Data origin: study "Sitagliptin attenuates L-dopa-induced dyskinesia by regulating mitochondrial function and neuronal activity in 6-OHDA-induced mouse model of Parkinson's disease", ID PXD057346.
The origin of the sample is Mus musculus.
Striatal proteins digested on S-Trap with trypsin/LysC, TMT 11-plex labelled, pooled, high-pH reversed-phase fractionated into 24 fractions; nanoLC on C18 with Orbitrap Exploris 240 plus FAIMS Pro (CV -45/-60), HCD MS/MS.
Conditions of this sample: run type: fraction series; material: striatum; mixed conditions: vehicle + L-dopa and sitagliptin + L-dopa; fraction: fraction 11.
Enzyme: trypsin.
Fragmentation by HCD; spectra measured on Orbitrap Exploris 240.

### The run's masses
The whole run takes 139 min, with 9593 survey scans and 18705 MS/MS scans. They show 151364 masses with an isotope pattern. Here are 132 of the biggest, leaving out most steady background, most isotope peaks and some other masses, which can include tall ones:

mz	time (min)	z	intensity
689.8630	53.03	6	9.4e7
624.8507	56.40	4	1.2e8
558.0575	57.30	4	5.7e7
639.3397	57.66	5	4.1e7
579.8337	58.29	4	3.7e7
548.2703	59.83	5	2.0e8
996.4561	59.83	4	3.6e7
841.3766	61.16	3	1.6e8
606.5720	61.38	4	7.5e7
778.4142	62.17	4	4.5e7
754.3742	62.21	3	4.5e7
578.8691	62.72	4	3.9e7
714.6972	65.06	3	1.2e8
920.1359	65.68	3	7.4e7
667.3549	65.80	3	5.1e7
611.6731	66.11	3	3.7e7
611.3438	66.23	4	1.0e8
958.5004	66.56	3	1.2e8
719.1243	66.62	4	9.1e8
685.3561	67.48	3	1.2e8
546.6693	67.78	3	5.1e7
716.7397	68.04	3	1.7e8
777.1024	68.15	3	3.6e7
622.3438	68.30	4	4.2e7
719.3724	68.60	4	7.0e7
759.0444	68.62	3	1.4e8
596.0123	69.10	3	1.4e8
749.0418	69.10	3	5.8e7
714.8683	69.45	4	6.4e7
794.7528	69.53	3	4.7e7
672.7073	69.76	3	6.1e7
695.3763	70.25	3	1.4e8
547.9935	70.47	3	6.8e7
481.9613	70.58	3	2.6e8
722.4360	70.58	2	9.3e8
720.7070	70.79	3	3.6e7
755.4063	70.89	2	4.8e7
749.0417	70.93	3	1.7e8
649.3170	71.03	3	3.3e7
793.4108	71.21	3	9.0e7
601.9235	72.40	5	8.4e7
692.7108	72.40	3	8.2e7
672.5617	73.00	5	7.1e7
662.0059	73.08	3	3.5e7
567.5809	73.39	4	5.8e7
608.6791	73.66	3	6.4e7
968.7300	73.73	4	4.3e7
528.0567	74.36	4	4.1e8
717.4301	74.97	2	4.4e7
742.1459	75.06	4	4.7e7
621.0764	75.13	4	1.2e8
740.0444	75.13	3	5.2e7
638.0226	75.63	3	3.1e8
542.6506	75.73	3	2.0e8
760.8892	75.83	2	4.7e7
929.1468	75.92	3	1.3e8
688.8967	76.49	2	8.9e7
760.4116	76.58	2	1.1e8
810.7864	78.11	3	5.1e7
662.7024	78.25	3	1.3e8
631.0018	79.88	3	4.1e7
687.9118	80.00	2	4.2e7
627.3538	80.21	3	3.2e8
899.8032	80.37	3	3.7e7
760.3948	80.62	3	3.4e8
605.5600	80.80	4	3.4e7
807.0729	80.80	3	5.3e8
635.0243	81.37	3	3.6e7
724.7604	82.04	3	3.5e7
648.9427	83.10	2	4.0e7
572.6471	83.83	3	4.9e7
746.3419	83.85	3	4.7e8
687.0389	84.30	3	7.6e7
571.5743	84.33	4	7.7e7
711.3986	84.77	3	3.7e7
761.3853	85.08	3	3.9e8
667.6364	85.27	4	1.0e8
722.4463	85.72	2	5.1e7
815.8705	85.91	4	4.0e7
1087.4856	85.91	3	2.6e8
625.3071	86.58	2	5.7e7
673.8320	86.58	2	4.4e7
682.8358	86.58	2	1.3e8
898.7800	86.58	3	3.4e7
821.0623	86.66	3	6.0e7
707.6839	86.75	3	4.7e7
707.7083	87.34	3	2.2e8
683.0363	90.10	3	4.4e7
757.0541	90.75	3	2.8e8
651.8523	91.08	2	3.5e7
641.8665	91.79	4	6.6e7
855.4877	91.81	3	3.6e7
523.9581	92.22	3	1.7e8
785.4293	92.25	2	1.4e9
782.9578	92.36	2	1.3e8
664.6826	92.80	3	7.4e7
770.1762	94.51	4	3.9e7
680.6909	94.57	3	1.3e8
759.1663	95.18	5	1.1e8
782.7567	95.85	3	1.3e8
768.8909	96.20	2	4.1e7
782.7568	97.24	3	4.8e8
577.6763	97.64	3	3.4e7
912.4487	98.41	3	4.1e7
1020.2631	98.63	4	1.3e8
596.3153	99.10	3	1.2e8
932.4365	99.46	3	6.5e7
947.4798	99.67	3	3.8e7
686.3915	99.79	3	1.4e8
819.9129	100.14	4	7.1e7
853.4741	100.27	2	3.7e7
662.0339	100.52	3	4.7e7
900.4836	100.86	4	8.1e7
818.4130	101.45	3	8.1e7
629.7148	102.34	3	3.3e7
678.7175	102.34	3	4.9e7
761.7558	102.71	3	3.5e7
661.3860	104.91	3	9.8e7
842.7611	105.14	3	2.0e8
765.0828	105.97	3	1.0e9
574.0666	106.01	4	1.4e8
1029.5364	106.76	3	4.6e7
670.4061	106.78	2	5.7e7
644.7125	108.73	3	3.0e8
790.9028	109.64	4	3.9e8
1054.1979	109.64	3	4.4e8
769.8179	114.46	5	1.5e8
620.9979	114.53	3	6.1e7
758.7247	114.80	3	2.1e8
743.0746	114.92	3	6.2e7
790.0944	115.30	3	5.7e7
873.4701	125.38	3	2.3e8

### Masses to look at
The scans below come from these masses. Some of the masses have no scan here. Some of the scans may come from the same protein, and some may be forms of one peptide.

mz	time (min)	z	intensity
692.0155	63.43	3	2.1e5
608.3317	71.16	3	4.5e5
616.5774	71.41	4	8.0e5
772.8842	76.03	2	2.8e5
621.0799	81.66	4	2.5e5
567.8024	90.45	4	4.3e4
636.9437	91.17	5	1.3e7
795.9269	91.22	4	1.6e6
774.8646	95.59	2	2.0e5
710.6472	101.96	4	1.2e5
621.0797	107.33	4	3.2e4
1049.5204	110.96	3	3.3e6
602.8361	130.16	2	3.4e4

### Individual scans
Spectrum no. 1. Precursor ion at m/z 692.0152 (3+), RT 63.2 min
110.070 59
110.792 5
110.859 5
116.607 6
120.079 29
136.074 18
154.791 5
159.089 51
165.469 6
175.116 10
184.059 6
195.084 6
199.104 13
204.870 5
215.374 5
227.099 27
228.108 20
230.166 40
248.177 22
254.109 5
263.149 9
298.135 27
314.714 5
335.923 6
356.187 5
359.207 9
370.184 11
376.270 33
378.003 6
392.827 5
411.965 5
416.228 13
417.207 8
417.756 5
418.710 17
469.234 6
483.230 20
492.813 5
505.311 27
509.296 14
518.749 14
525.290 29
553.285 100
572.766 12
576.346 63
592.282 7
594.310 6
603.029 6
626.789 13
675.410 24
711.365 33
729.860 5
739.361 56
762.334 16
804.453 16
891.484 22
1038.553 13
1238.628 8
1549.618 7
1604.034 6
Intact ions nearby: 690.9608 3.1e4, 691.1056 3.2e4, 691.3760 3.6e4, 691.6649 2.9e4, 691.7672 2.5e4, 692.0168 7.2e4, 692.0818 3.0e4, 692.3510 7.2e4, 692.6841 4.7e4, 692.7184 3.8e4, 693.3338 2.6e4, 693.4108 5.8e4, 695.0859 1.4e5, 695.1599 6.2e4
Peak identities:
* 376.270 = y1+ +K[+229.1629]
* 505.311 = y2+ +E
* 576.346 = y3+ +A
* 675.410 = y4+ +V
* 804.453 = y5+ +E
* 891.484 = y6+ +S
* 1038.553 = y7+ +F
* 1238.628 = y9+ +EA
* 359.207 = b1+ +[+229.1629]-E
* 416.228 = b2+ +G
* 553.285 = b3+ +H
* 739.361 = b4+ +W
* 370.184 = b4++
* 418.710 = b5++ +P
* 483.230 = b6++ +E
* 518.749 = b7++ +A
* 592.282 = b8++ +F
* 626.789 = b9-H2O++
* 525.290 = a3+
* 711.365 = a4+
* 195.084 = internal GH
* 199.104 = internal PE-CO
* 227.099 = internal PE
* 298.135 = internal PEA
* 110.070 = imm H
* 120.079 = imm F
* 159.089 = imm W
* 230.166 = cleaved tag
Match: [+229.1629]-EGHWPEAFSEVAEK[+229.1629] [0.99]
Source protein: Probable RNA-binding protein EIF1AD (Eif1ad, Q3THJ3)

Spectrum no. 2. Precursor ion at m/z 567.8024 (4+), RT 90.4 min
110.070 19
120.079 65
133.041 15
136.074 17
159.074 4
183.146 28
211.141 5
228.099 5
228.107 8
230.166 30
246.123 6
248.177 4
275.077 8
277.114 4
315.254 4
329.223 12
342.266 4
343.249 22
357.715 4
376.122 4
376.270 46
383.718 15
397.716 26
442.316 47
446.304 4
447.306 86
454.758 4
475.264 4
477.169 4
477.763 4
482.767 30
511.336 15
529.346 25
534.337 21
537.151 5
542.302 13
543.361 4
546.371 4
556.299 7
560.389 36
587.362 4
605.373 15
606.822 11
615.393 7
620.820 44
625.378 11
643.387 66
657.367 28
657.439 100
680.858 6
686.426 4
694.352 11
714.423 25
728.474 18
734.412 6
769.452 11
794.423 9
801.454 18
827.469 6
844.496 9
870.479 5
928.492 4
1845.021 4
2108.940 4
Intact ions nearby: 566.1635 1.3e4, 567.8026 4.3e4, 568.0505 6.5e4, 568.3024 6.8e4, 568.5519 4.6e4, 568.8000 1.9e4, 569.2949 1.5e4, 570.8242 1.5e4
Peak identities:
* 376.270 = y1+ +K[+229.1629]
* 447.306 = y2+ +A
* 534.337 = y3+ +S
* 605.373 = y4+ +A
* 734.412 = y5+ +E
* 657.367 = b4+
* 794.423 = b5+ +H
* 397.716 = b5++
* 482.767 = b7++ +LG
* 556.299 = b8++ +F
* 620.820 = b9++ +E
* 694.352 = b10++ +F
* 587.362 = y4-H2O+
* 110.070 = imm H
* 120.079 = imm F
* 230.166 = cleaved tag
Match: [+229.1629]-QLADHLGFEFFEASAK[+229.1629] [0.85]
Source protein: Ras-related protein Rab-3A (Rab3a, P63011)

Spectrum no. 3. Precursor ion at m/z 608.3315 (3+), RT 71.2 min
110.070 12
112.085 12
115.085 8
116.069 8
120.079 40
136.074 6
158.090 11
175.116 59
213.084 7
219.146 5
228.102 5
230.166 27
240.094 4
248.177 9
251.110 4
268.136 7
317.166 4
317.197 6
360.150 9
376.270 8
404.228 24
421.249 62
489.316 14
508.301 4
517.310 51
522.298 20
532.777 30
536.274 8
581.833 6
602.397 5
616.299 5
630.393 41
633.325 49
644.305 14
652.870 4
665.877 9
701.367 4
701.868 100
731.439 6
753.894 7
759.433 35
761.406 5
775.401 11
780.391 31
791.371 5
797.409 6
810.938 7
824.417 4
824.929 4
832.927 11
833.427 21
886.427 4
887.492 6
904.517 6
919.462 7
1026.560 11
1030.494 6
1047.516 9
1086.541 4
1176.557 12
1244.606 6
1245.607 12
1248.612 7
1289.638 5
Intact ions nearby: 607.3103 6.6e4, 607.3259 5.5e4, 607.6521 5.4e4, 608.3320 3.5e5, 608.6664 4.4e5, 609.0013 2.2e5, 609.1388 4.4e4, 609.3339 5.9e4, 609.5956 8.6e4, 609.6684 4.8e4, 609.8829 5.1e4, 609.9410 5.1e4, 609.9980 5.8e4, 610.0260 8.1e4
Peak identities:
* 175.116 = y1+ +R
* 421.249 = y3+ +FV
* 536.274 = y4+ +D
* 633.325 = y5+ +P
* 317.166 = y5++
* 780.391 = y6+ +F
* 532.777 = y8++ +QR
* 753.894 = y12++
* 317.197 = b1+ +[+229.1629]-S
* 404.228 = b2+ +S
* 517.310 = b3+ +I
* 630.393 = b4+ +L
* 759.433 = b5+ +E
* 887.492 = b6+ +Q
* 522.298 = b7++ +R
* 701.868 = b10++ +FPD
* 775.401 = b11++ +F
* 824.929 = b12++ +V
* 158.090 = y1-NH3+
* 616.299 = y5-NH3+
* 919.462 = y7-NH3+
* 1047.516 = y8-NH3+
* 1176.557 = y9-NH3+
* 1289.638 = y10-NH3+
* 701.367 = y11-H2O++
* 1026.560 = b7-NH3+
* 489.316 = a3+
* 602.397 = a4+
* 731.439 = a5+
* 213.084 = internal PD
* 360.150 = internal FPD
* 112.085 = imm R-NH3
* 120.079 = imm F
* 230.166 = cleaved tag
Match: [+229.1629]-SSILEQRFPDFVR [0.99]
Source protein: Queuine tRNA-ribosyltransferase catalytic subunit 1 (Qtrt1, Q9JMA2)

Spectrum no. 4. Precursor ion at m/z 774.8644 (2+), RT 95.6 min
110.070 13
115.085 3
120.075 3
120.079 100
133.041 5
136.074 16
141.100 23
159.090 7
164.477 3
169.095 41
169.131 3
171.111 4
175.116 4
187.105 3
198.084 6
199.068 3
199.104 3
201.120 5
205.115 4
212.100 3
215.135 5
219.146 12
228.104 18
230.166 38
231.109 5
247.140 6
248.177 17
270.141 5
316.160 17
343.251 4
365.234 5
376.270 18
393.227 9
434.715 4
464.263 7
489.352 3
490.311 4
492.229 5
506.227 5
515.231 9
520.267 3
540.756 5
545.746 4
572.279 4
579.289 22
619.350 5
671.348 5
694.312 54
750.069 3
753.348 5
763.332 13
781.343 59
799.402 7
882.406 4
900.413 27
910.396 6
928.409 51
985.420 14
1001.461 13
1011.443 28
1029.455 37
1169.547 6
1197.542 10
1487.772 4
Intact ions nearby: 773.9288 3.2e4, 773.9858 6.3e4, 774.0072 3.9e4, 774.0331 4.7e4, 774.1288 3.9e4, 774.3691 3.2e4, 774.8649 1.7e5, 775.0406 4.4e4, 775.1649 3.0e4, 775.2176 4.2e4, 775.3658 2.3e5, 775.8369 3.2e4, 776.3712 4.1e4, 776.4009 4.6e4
Peak identities:
* 205.115 = y2+ +VS
* 520.267 = y5+ +PAF
* 393.227 = b1+ +[+229.1629]-Y
* 464.263 = b2+ +A
* 579.289 = b3+ +D
* 694.312 = b4+ +D
* 781.343 = b5+ +S
* 928.409 = b6+ +F
* 1029.455 = b7+ +T
* 1197.542 = b9+ +PA
* 187.105 = y2-H2O+
* 763.332 = b5-H2O+
* 910.396 = b6-H2O+
* 1011.443 = b7-H2O+
* 365.234 = a1+
* 753.348 = a5+
* 900.413 = a6+
* 1001.461 = a7+
* 1169.547 = a9+
* 141.100 = internal PA-CO
* 169.095 = internal PA
* 171.111 = internal TP-CO
* 199.104 = internal TP
* 219.146 = internal FV-CO
* 247.140 = internal FV
* 270.141 = internal TPA
* 316.160 = internal PAF
* 120.079 = imm F
* 136.074 = imm Y
* 230.166 = cleaved tag
Match: [+229.1629]-YADDSFTPAFVS [0.99]
Source protein: Ras-related protein Rab-3A (Rab3a, P63011) (or a close relative)

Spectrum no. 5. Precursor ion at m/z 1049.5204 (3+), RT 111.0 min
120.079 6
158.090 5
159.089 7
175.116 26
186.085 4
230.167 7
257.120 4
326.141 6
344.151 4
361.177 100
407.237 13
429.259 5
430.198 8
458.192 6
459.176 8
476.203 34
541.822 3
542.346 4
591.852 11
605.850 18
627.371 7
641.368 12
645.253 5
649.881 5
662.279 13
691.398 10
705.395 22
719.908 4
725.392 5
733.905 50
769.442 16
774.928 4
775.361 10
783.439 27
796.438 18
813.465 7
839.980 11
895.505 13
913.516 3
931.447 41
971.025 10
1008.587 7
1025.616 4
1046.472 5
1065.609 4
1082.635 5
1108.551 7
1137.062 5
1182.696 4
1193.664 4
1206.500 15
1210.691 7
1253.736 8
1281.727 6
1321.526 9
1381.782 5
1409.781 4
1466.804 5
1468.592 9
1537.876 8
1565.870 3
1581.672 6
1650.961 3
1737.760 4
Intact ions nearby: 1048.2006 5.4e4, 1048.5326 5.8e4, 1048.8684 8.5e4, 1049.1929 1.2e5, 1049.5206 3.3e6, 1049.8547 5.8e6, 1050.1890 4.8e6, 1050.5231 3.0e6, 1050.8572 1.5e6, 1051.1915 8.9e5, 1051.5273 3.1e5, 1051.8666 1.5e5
Peak identities: none made
Match: no confident match

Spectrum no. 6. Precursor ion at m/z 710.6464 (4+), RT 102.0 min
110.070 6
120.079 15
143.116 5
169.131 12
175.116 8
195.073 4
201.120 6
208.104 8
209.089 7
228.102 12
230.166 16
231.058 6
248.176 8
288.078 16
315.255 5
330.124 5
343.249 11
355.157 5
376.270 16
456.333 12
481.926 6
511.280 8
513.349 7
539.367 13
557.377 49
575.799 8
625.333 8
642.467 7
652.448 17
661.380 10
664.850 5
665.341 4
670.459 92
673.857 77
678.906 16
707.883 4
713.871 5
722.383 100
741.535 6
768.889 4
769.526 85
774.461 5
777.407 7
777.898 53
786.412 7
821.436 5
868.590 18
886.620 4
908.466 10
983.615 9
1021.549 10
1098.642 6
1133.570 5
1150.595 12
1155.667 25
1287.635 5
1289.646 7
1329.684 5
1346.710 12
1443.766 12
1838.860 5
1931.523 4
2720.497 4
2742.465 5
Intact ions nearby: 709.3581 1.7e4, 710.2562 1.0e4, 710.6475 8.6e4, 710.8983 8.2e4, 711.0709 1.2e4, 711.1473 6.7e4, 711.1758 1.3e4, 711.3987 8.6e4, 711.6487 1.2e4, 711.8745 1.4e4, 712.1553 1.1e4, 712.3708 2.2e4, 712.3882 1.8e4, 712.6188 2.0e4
Peak identities:
* 175.116 = y1+ +R
* 821.436 = y4+ +C[+57.0215]K[+229.1629]E
* 908.466 = y5+ +S
* 1021.549 = y6+ +L
* 511.280 = y6++
* 1150.595 = y7+ +E
* 575.799 = y7++
* 625.333 = y8++ +V
* 1346.710 = y9+ +P
* 673.857 = y9++
* 1443.766 = y10+ +P
* 722.383 = y10++
* 481.926 = y10+++
* 786.412 = y11++ +Q
* 343.249 = b1+ +[+229.1629]-L
* 456.333 = b2+ +L
* 557.377 = b3+ +T
* 670.459 = b4+ +L
* 769.526 = b5+ +V
* 868.590 = b6+ +V
* 983.615 = b7+ +D
* 1098.642 = b8+ +D
* 1155.667 = b9+ +G
* 1133.570 = y7-NH3+
* 1329.684 = y9-NH3+
* 664.850 = y9-H2O++
* 665.341 = y9-NH3++
* 713.871 = y10-NH3++
* 777.407 = y11-H2O++
* 777.898 = y11-NH3++
* 539.367 = b3-H2O+
* 652.448 = b4-H2O+
* 315.255 = a1+
* 642.467 = a4+
* 741.535 = a5+
* 201.120 = internal LS
* 231.058 = internal DD
* 288.078 = internal DDG
* 330.124 = internal VDD
* 230.166 = cleaved tag
Match: [+229.1629]-LLTLVVDDGIQPPVELSC[+57.0215]K[+229.1629]ER [0.99]
Source protein: Apoptosis-resistant E3 ubiquitin protein ligase 1 (Arel1, Q8CHG5)

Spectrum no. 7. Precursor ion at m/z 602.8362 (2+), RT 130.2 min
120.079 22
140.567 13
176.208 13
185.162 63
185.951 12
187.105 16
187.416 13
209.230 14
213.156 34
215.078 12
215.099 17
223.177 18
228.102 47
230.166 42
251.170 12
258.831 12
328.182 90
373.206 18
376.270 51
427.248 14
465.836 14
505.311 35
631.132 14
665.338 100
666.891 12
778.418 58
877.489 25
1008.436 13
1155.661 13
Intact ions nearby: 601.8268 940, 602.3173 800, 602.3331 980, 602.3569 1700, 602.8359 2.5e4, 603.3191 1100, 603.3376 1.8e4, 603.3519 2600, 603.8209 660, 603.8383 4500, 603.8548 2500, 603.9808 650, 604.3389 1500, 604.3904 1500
Peak identities:
* 376.270 = y1+ +K[+229.1629]
* 505.311 = y2+ +E
* 665.338 = y3+ +C[+57.0215]
* 778.418 = y4+ +I
* 877.489 = y5+ +V
* 213.156 = b2+ +LV
* 328.182 = b3+ +D
* 427.248 = b4+ +V
* 185.162 = a2+
* 187.105 = internal VD-CO
* 215.099 = internal VD
* 230.166 = cleaved tag
Match: LVDVIC[+57.0215]EK[+229.1629] [0.99]
Source protein: Ras-related protein Rab-3A (Rab3a, P63011)

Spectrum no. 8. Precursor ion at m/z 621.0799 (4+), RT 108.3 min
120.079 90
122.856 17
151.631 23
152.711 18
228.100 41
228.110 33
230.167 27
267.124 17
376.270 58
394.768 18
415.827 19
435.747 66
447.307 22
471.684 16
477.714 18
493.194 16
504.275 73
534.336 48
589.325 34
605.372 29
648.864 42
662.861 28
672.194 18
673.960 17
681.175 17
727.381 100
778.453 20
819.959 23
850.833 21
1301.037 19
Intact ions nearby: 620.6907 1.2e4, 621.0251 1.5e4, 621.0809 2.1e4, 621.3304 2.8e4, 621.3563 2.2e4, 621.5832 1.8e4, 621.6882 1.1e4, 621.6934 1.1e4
Relative to scan 2, the neutral mass is about 213.11 Da heavier. Recurring here: scan 2's y1+, y2+, y3+ and y4+. Moved by the same mass, divided by the ion's charge: scan 2's b5++ to 504.275 (b7++ here), b7++ to 589.325 (b9++ here), b8++ to 662.861 (b10++ here), b9++ to 727.381 (b11++ here).
Peak identities:
* 376.270 = y1+ +K[+229.1629]
* 447.307 = y2+ +A
* 534.336 = y3+ +S
* 605.372 = y4+ +A
* 435.747 = b6++
* 504.275 = b7++ +H
* 589.325 = b9++ +LG
* 662.861 = b10++ +F
* 727.381 = b11++ +E
* 120.079 = imm F
* 230.167 = cleaved tag
Match: [+229.1629]-GRQLADHLGFEFFEASAK[+229.1629] [0.99]
Source protein: Ras-related protein Rab-3A (Rab3a, P63011)

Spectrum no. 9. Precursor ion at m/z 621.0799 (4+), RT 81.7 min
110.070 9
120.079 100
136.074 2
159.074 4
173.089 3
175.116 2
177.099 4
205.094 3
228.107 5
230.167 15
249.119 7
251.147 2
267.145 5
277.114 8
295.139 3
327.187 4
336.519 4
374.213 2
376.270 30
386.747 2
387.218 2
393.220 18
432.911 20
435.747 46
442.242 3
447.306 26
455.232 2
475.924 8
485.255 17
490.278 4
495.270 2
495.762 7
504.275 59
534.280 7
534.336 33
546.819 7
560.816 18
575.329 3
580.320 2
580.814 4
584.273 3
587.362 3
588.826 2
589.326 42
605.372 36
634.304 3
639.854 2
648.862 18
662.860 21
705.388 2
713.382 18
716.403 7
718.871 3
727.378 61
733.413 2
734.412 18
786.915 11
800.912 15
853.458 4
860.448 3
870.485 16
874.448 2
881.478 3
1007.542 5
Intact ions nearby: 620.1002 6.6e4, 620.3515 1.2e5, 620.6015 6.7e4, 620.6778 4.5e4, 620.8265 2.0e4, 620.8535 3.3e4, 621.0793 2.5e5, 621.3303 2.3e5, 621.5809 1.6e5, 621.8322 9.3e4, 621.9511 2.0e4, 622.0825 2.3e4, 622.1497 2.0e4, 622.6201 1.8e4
Same precursor as scan 8, but 27 min earlier. The peaks in common include scan 8's b7++, b9++, b10++, b11++, y1+, y2+, y3+ and y4+.
Peak identities:
* 376.270 = y1+ +K[+229.1629]
* 447.306 = y2+ +A
* 534.336 = y3+ +S
* 605.372 = y4+ +A
* 734.412 = y5+ +E
* 881.478 = y6+ +F
* 870.485 = b6+
* 435.747 = b6++
* 1007.542 = b7+ +H
* 504.275 = b7++
* 336.519 = b7+++
* 560.816 = b8++ +L
* 374.213 = b8+++
* 589.326 = b9++ +G
* 393.220 = b9+++
* 662.860 = b10++ +F
* 442.242 = b10+++
* 727.378 = b11++ +E
* 485.255 = b11+++
* 800.912 = b12++ +F
* 534.280 = b12+++
* 874.448 = b13++ +F
* 587.362 = y4-H2O+
* 716.403 = y5-H2O+
* 853.458 = b6-NH3+
* 495.270 = b7-H2O++
* 495.762 = b7-NH3++
* 580.320 = b9-H2O++
* 580.814 = b9-NH3++
* 718.871 = b11-NH3++
* 159.074 = internal AS
* 177.099 = internal GF-CO
* 205.094 = internal GF
* 249.119 = internal FE-CO
* 251.147 = internal HL
* 267.145 = internal FF-CO
* 277.114 = internal FE
* 295.139 = internal FF
* 455.232 = internal HLGF
* 110.070 = imm H
* 120.079 = imm F
* 230.167 = cleaved tag
Match: [+229.1629]-GRQLADHLGFEFFEASAK[+229.1629] [0.99]
Source protein: Ras-related protein Rab-3A (Rab3a, P63011)

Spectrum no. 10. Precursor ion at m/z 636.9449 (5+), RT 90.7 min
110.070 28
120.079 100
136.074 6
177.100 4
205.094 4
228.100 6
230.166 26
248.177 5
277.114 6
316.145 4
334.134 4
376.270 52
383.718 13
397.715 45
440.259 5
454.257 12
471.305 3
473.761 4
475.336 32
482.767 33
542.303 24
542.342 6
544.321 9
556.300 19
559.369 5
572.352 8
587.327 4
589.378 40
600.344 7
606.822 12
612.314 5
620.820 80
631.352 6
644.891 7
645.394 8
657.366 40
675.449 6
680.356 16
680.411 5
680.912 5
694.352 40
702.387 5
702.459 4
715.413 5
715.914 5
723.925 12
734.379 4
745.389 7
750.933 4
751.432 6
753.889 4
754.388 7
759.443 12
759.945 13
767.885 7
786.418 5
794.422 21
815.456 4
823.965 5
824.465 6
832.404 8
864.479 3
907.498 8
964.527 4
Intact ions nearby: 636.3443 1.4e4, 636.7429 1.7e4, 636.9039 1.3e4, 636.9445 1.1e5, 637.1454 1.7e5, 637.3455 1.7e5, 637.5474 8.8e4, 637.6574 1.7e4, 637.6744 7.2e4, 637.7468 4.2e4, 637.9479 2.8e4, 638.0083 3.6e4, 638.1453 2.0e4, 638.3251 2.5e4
Against scan 2, this peptide measures about 912.51 Da heavier. The peaks in common include scan 2's b4+, b5+, b5++, b7++, b8++, b9++, b10++ and y1+.
Peak identities:
* 376.270 = y1+ +K[+229.1629]
* 475.336 = y2+ +V
* 589.378 = y3+ +N
* 702.459 = y4+ +I
* 644.891 = y7++ +K[+229.1629]DN
* 680.411 = y8++ +A
* 723.925 = y9++ +S
* 759.443 = y10++ +A
* 823.965 = y11++ +E
* 471.305 = b2+ +[+229.1629]-QL
* 542.342 = b3+ +A
* 657.366 = b4+ +D
* 794.422 = b5+ +H
* 397.715 = b5++
* 907.498 = b6+ +L
* 454.257 = b6++
* 964.527 = b7+ +G
* 482.767 = b7++
* 556.300 = b8++ +F
* 620.820 = b9++ +E
* 694.352 = b10++ +F
* 767.885 = b11++ +F
* 832.404 = b12++ +E
* 572.352 = y3-NH3+
* 715.413 = y9-NH3++
* 750.933 = y10-NH3++
* 815.456 = y11-NH3++
* 473.761 = b7-H2O++
* 177.100 = internal GF-CO
* 205.094 = internal GF
* 277.114 = internal FE
* 334.134 = internal GFE
* 544.321 = internal AK[+229.1629]D
* 587.327 = internal K[+229.1629]DN
* 631.352 = internal SAK[+229.1629]D
* 110.070 = imm H
* 120.079 = imm F
* 230.166 = cleaved tag
* 645.394 = y7++ isotope
* 680.912 = y8++ isotope
* 715.914 = y9-NH3++ isotope
* 751.432 = y10-NH3++ isotope
* 759.945 = y10++ isotope
* 824.465 = y11++ isotope
Match: [+229.1629]-QLADHLGFEFFEASAK[+229.1629]DNINVK[+229.1629] [0.99]
Source protein: Ras-related protein Rab-3A (Rab3a, P63011)

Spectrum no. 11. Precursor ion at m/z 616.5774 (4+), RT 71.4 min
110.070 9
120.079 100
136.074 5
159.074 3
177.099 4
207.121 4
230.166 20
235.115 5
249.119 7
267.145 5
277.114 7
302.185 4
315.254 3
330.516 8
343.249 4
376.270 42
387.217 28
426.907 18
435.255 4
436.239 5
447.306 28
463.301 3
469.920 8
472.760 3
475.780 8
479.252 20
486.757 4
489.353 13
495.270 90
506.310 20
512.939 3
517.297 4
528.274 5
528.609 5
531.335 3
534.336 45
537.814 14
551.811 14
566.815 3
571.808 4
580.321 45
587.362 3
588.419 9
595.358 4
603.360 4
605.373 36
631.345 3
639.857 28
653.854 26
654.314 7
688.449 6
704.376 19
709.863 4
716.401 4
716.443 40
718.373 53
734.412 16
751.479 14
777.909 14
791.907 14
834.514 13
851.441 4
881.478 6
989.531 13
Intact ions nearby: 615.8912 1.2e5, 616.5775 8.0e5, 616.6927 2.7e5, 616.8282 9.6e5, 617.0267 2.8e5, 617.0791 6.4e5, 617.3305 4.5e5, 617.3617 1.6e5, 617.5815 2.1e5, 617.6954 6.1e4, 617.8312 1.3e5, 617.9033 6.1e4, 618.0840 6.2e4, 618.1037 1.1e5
Against scan 8, this peptide measures about 18.01 Da lighter. The peaks in common include that scan's y1+, y2+, y3+ and y4+. Shifted by that mass, divided by the ion's charge: scan 8's b7++ to 495.270, b9++ to 580.321, b10++ to 653.854, b11++ to 718.373.
Peak identities:
* 376.270 = y1+ +K[+229.1629]
* 447.306 = y2+ +A
* 534.336 = y3+ +S
* 605.373 = y4+ +A
* 734.412 = y5+ +E
* 881.478 = y6+ +F
* 989.531 = b7+
* 495.270 = b7++
* 330.516 = b7+++
* 551.811 = b8++ +L
* 580.321 = b9++ +G
* 387.217 = b9+++
* 653.854 = b10++ +F
* 436.239 = b10+++
* 718.373 = b11++ +E
* 479.252 = b11+++
* 791.907 = b12++ +F
* 528.274 = b12+++
* 587.362 = y4-H2O+
* 716.401 = y5-H2O+
* 486.757 = b7-NH3++
* 571.808 = b9-NH3++
* 709.863 = b11-NH3++
* 159.074 = internal AS
* 249.119 = internal FE-CO
* 277.114 = internal FE
* 110.070 = imm H
* 120.079 = imm F
* 230.166 = cleaved tag
* 528.609 = b12+++ isotope
Match: [+229.1629]-GRQLAD[-18.0106]HLGFEFFEASAK[+229.1629] [0.80]
Source protein: Ras-related protein Rab-3A (Rab3a, P63011), if the peptide is right

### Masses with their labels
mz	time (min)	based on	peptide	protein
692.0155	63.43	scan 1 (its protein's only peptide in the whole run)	[+229.1629]-EGHWPEAFSEVAEK[+229.1629]	Eif1ad (rests on one peptide)
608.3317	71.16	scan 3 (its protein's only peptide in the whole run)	[+229.1629]-SSILEQRFPDFVR	Qtrt1 (rests on one peptide)
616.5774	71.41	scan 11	[+229.1629]-GRQLAD[-18.0106]HLGFEFFEASAK[+229.1629] (uncertain)	Rab3a, if the peptide is right
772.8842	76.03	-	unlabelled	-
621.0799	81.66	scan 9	[+229.1629]-GRQLADHLGFEFFEASAK[+229.1629]	Rab3a
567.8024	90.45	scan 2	[+229.1629]-QLADHLGFEFFEASAK[+229.1629]	Rab3a
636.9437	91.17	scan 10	[+229.1629]-QLADHLGFEFFEASAK[+229.1629]DNINVK[+229.1629]	Rab3a
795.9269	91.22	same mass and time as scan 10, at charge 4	[+229.1629]-QLADHLGFEFFEASAK[+229.1629]DNINVK[+229.1629]	Rab3a
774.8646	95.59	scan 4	[+229.1629]-YADDSFTPAFVS	Rab3a (or a close relative)
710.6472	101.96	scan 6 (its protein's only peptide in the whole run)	[+229.1629]-LLTLVVDDGIQPPVELSC[+57.0215]K[+229.1629]ER	Arel1 (rests on one peptide)
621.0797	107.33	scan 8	[+229.1629]-GRQLADHLGFEFFEASAK[+229.1629]	Rab3a
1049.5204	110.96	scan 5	unlabelled	-
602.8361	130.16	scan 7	LVDVIC[+57.0215]EK[+229.1629]	Rab3a

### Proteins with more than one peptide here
- Scans 2, 4, 7, 8, 9 and 10: 5 peptides of Ras-related protein Rab-3A (Rab3a, P63011). These scans cover residues 42-53, 150-173 and 179-186 of its 220 residues. 1 of the peptides could also come from a close relative. Scan 11 may belong here too.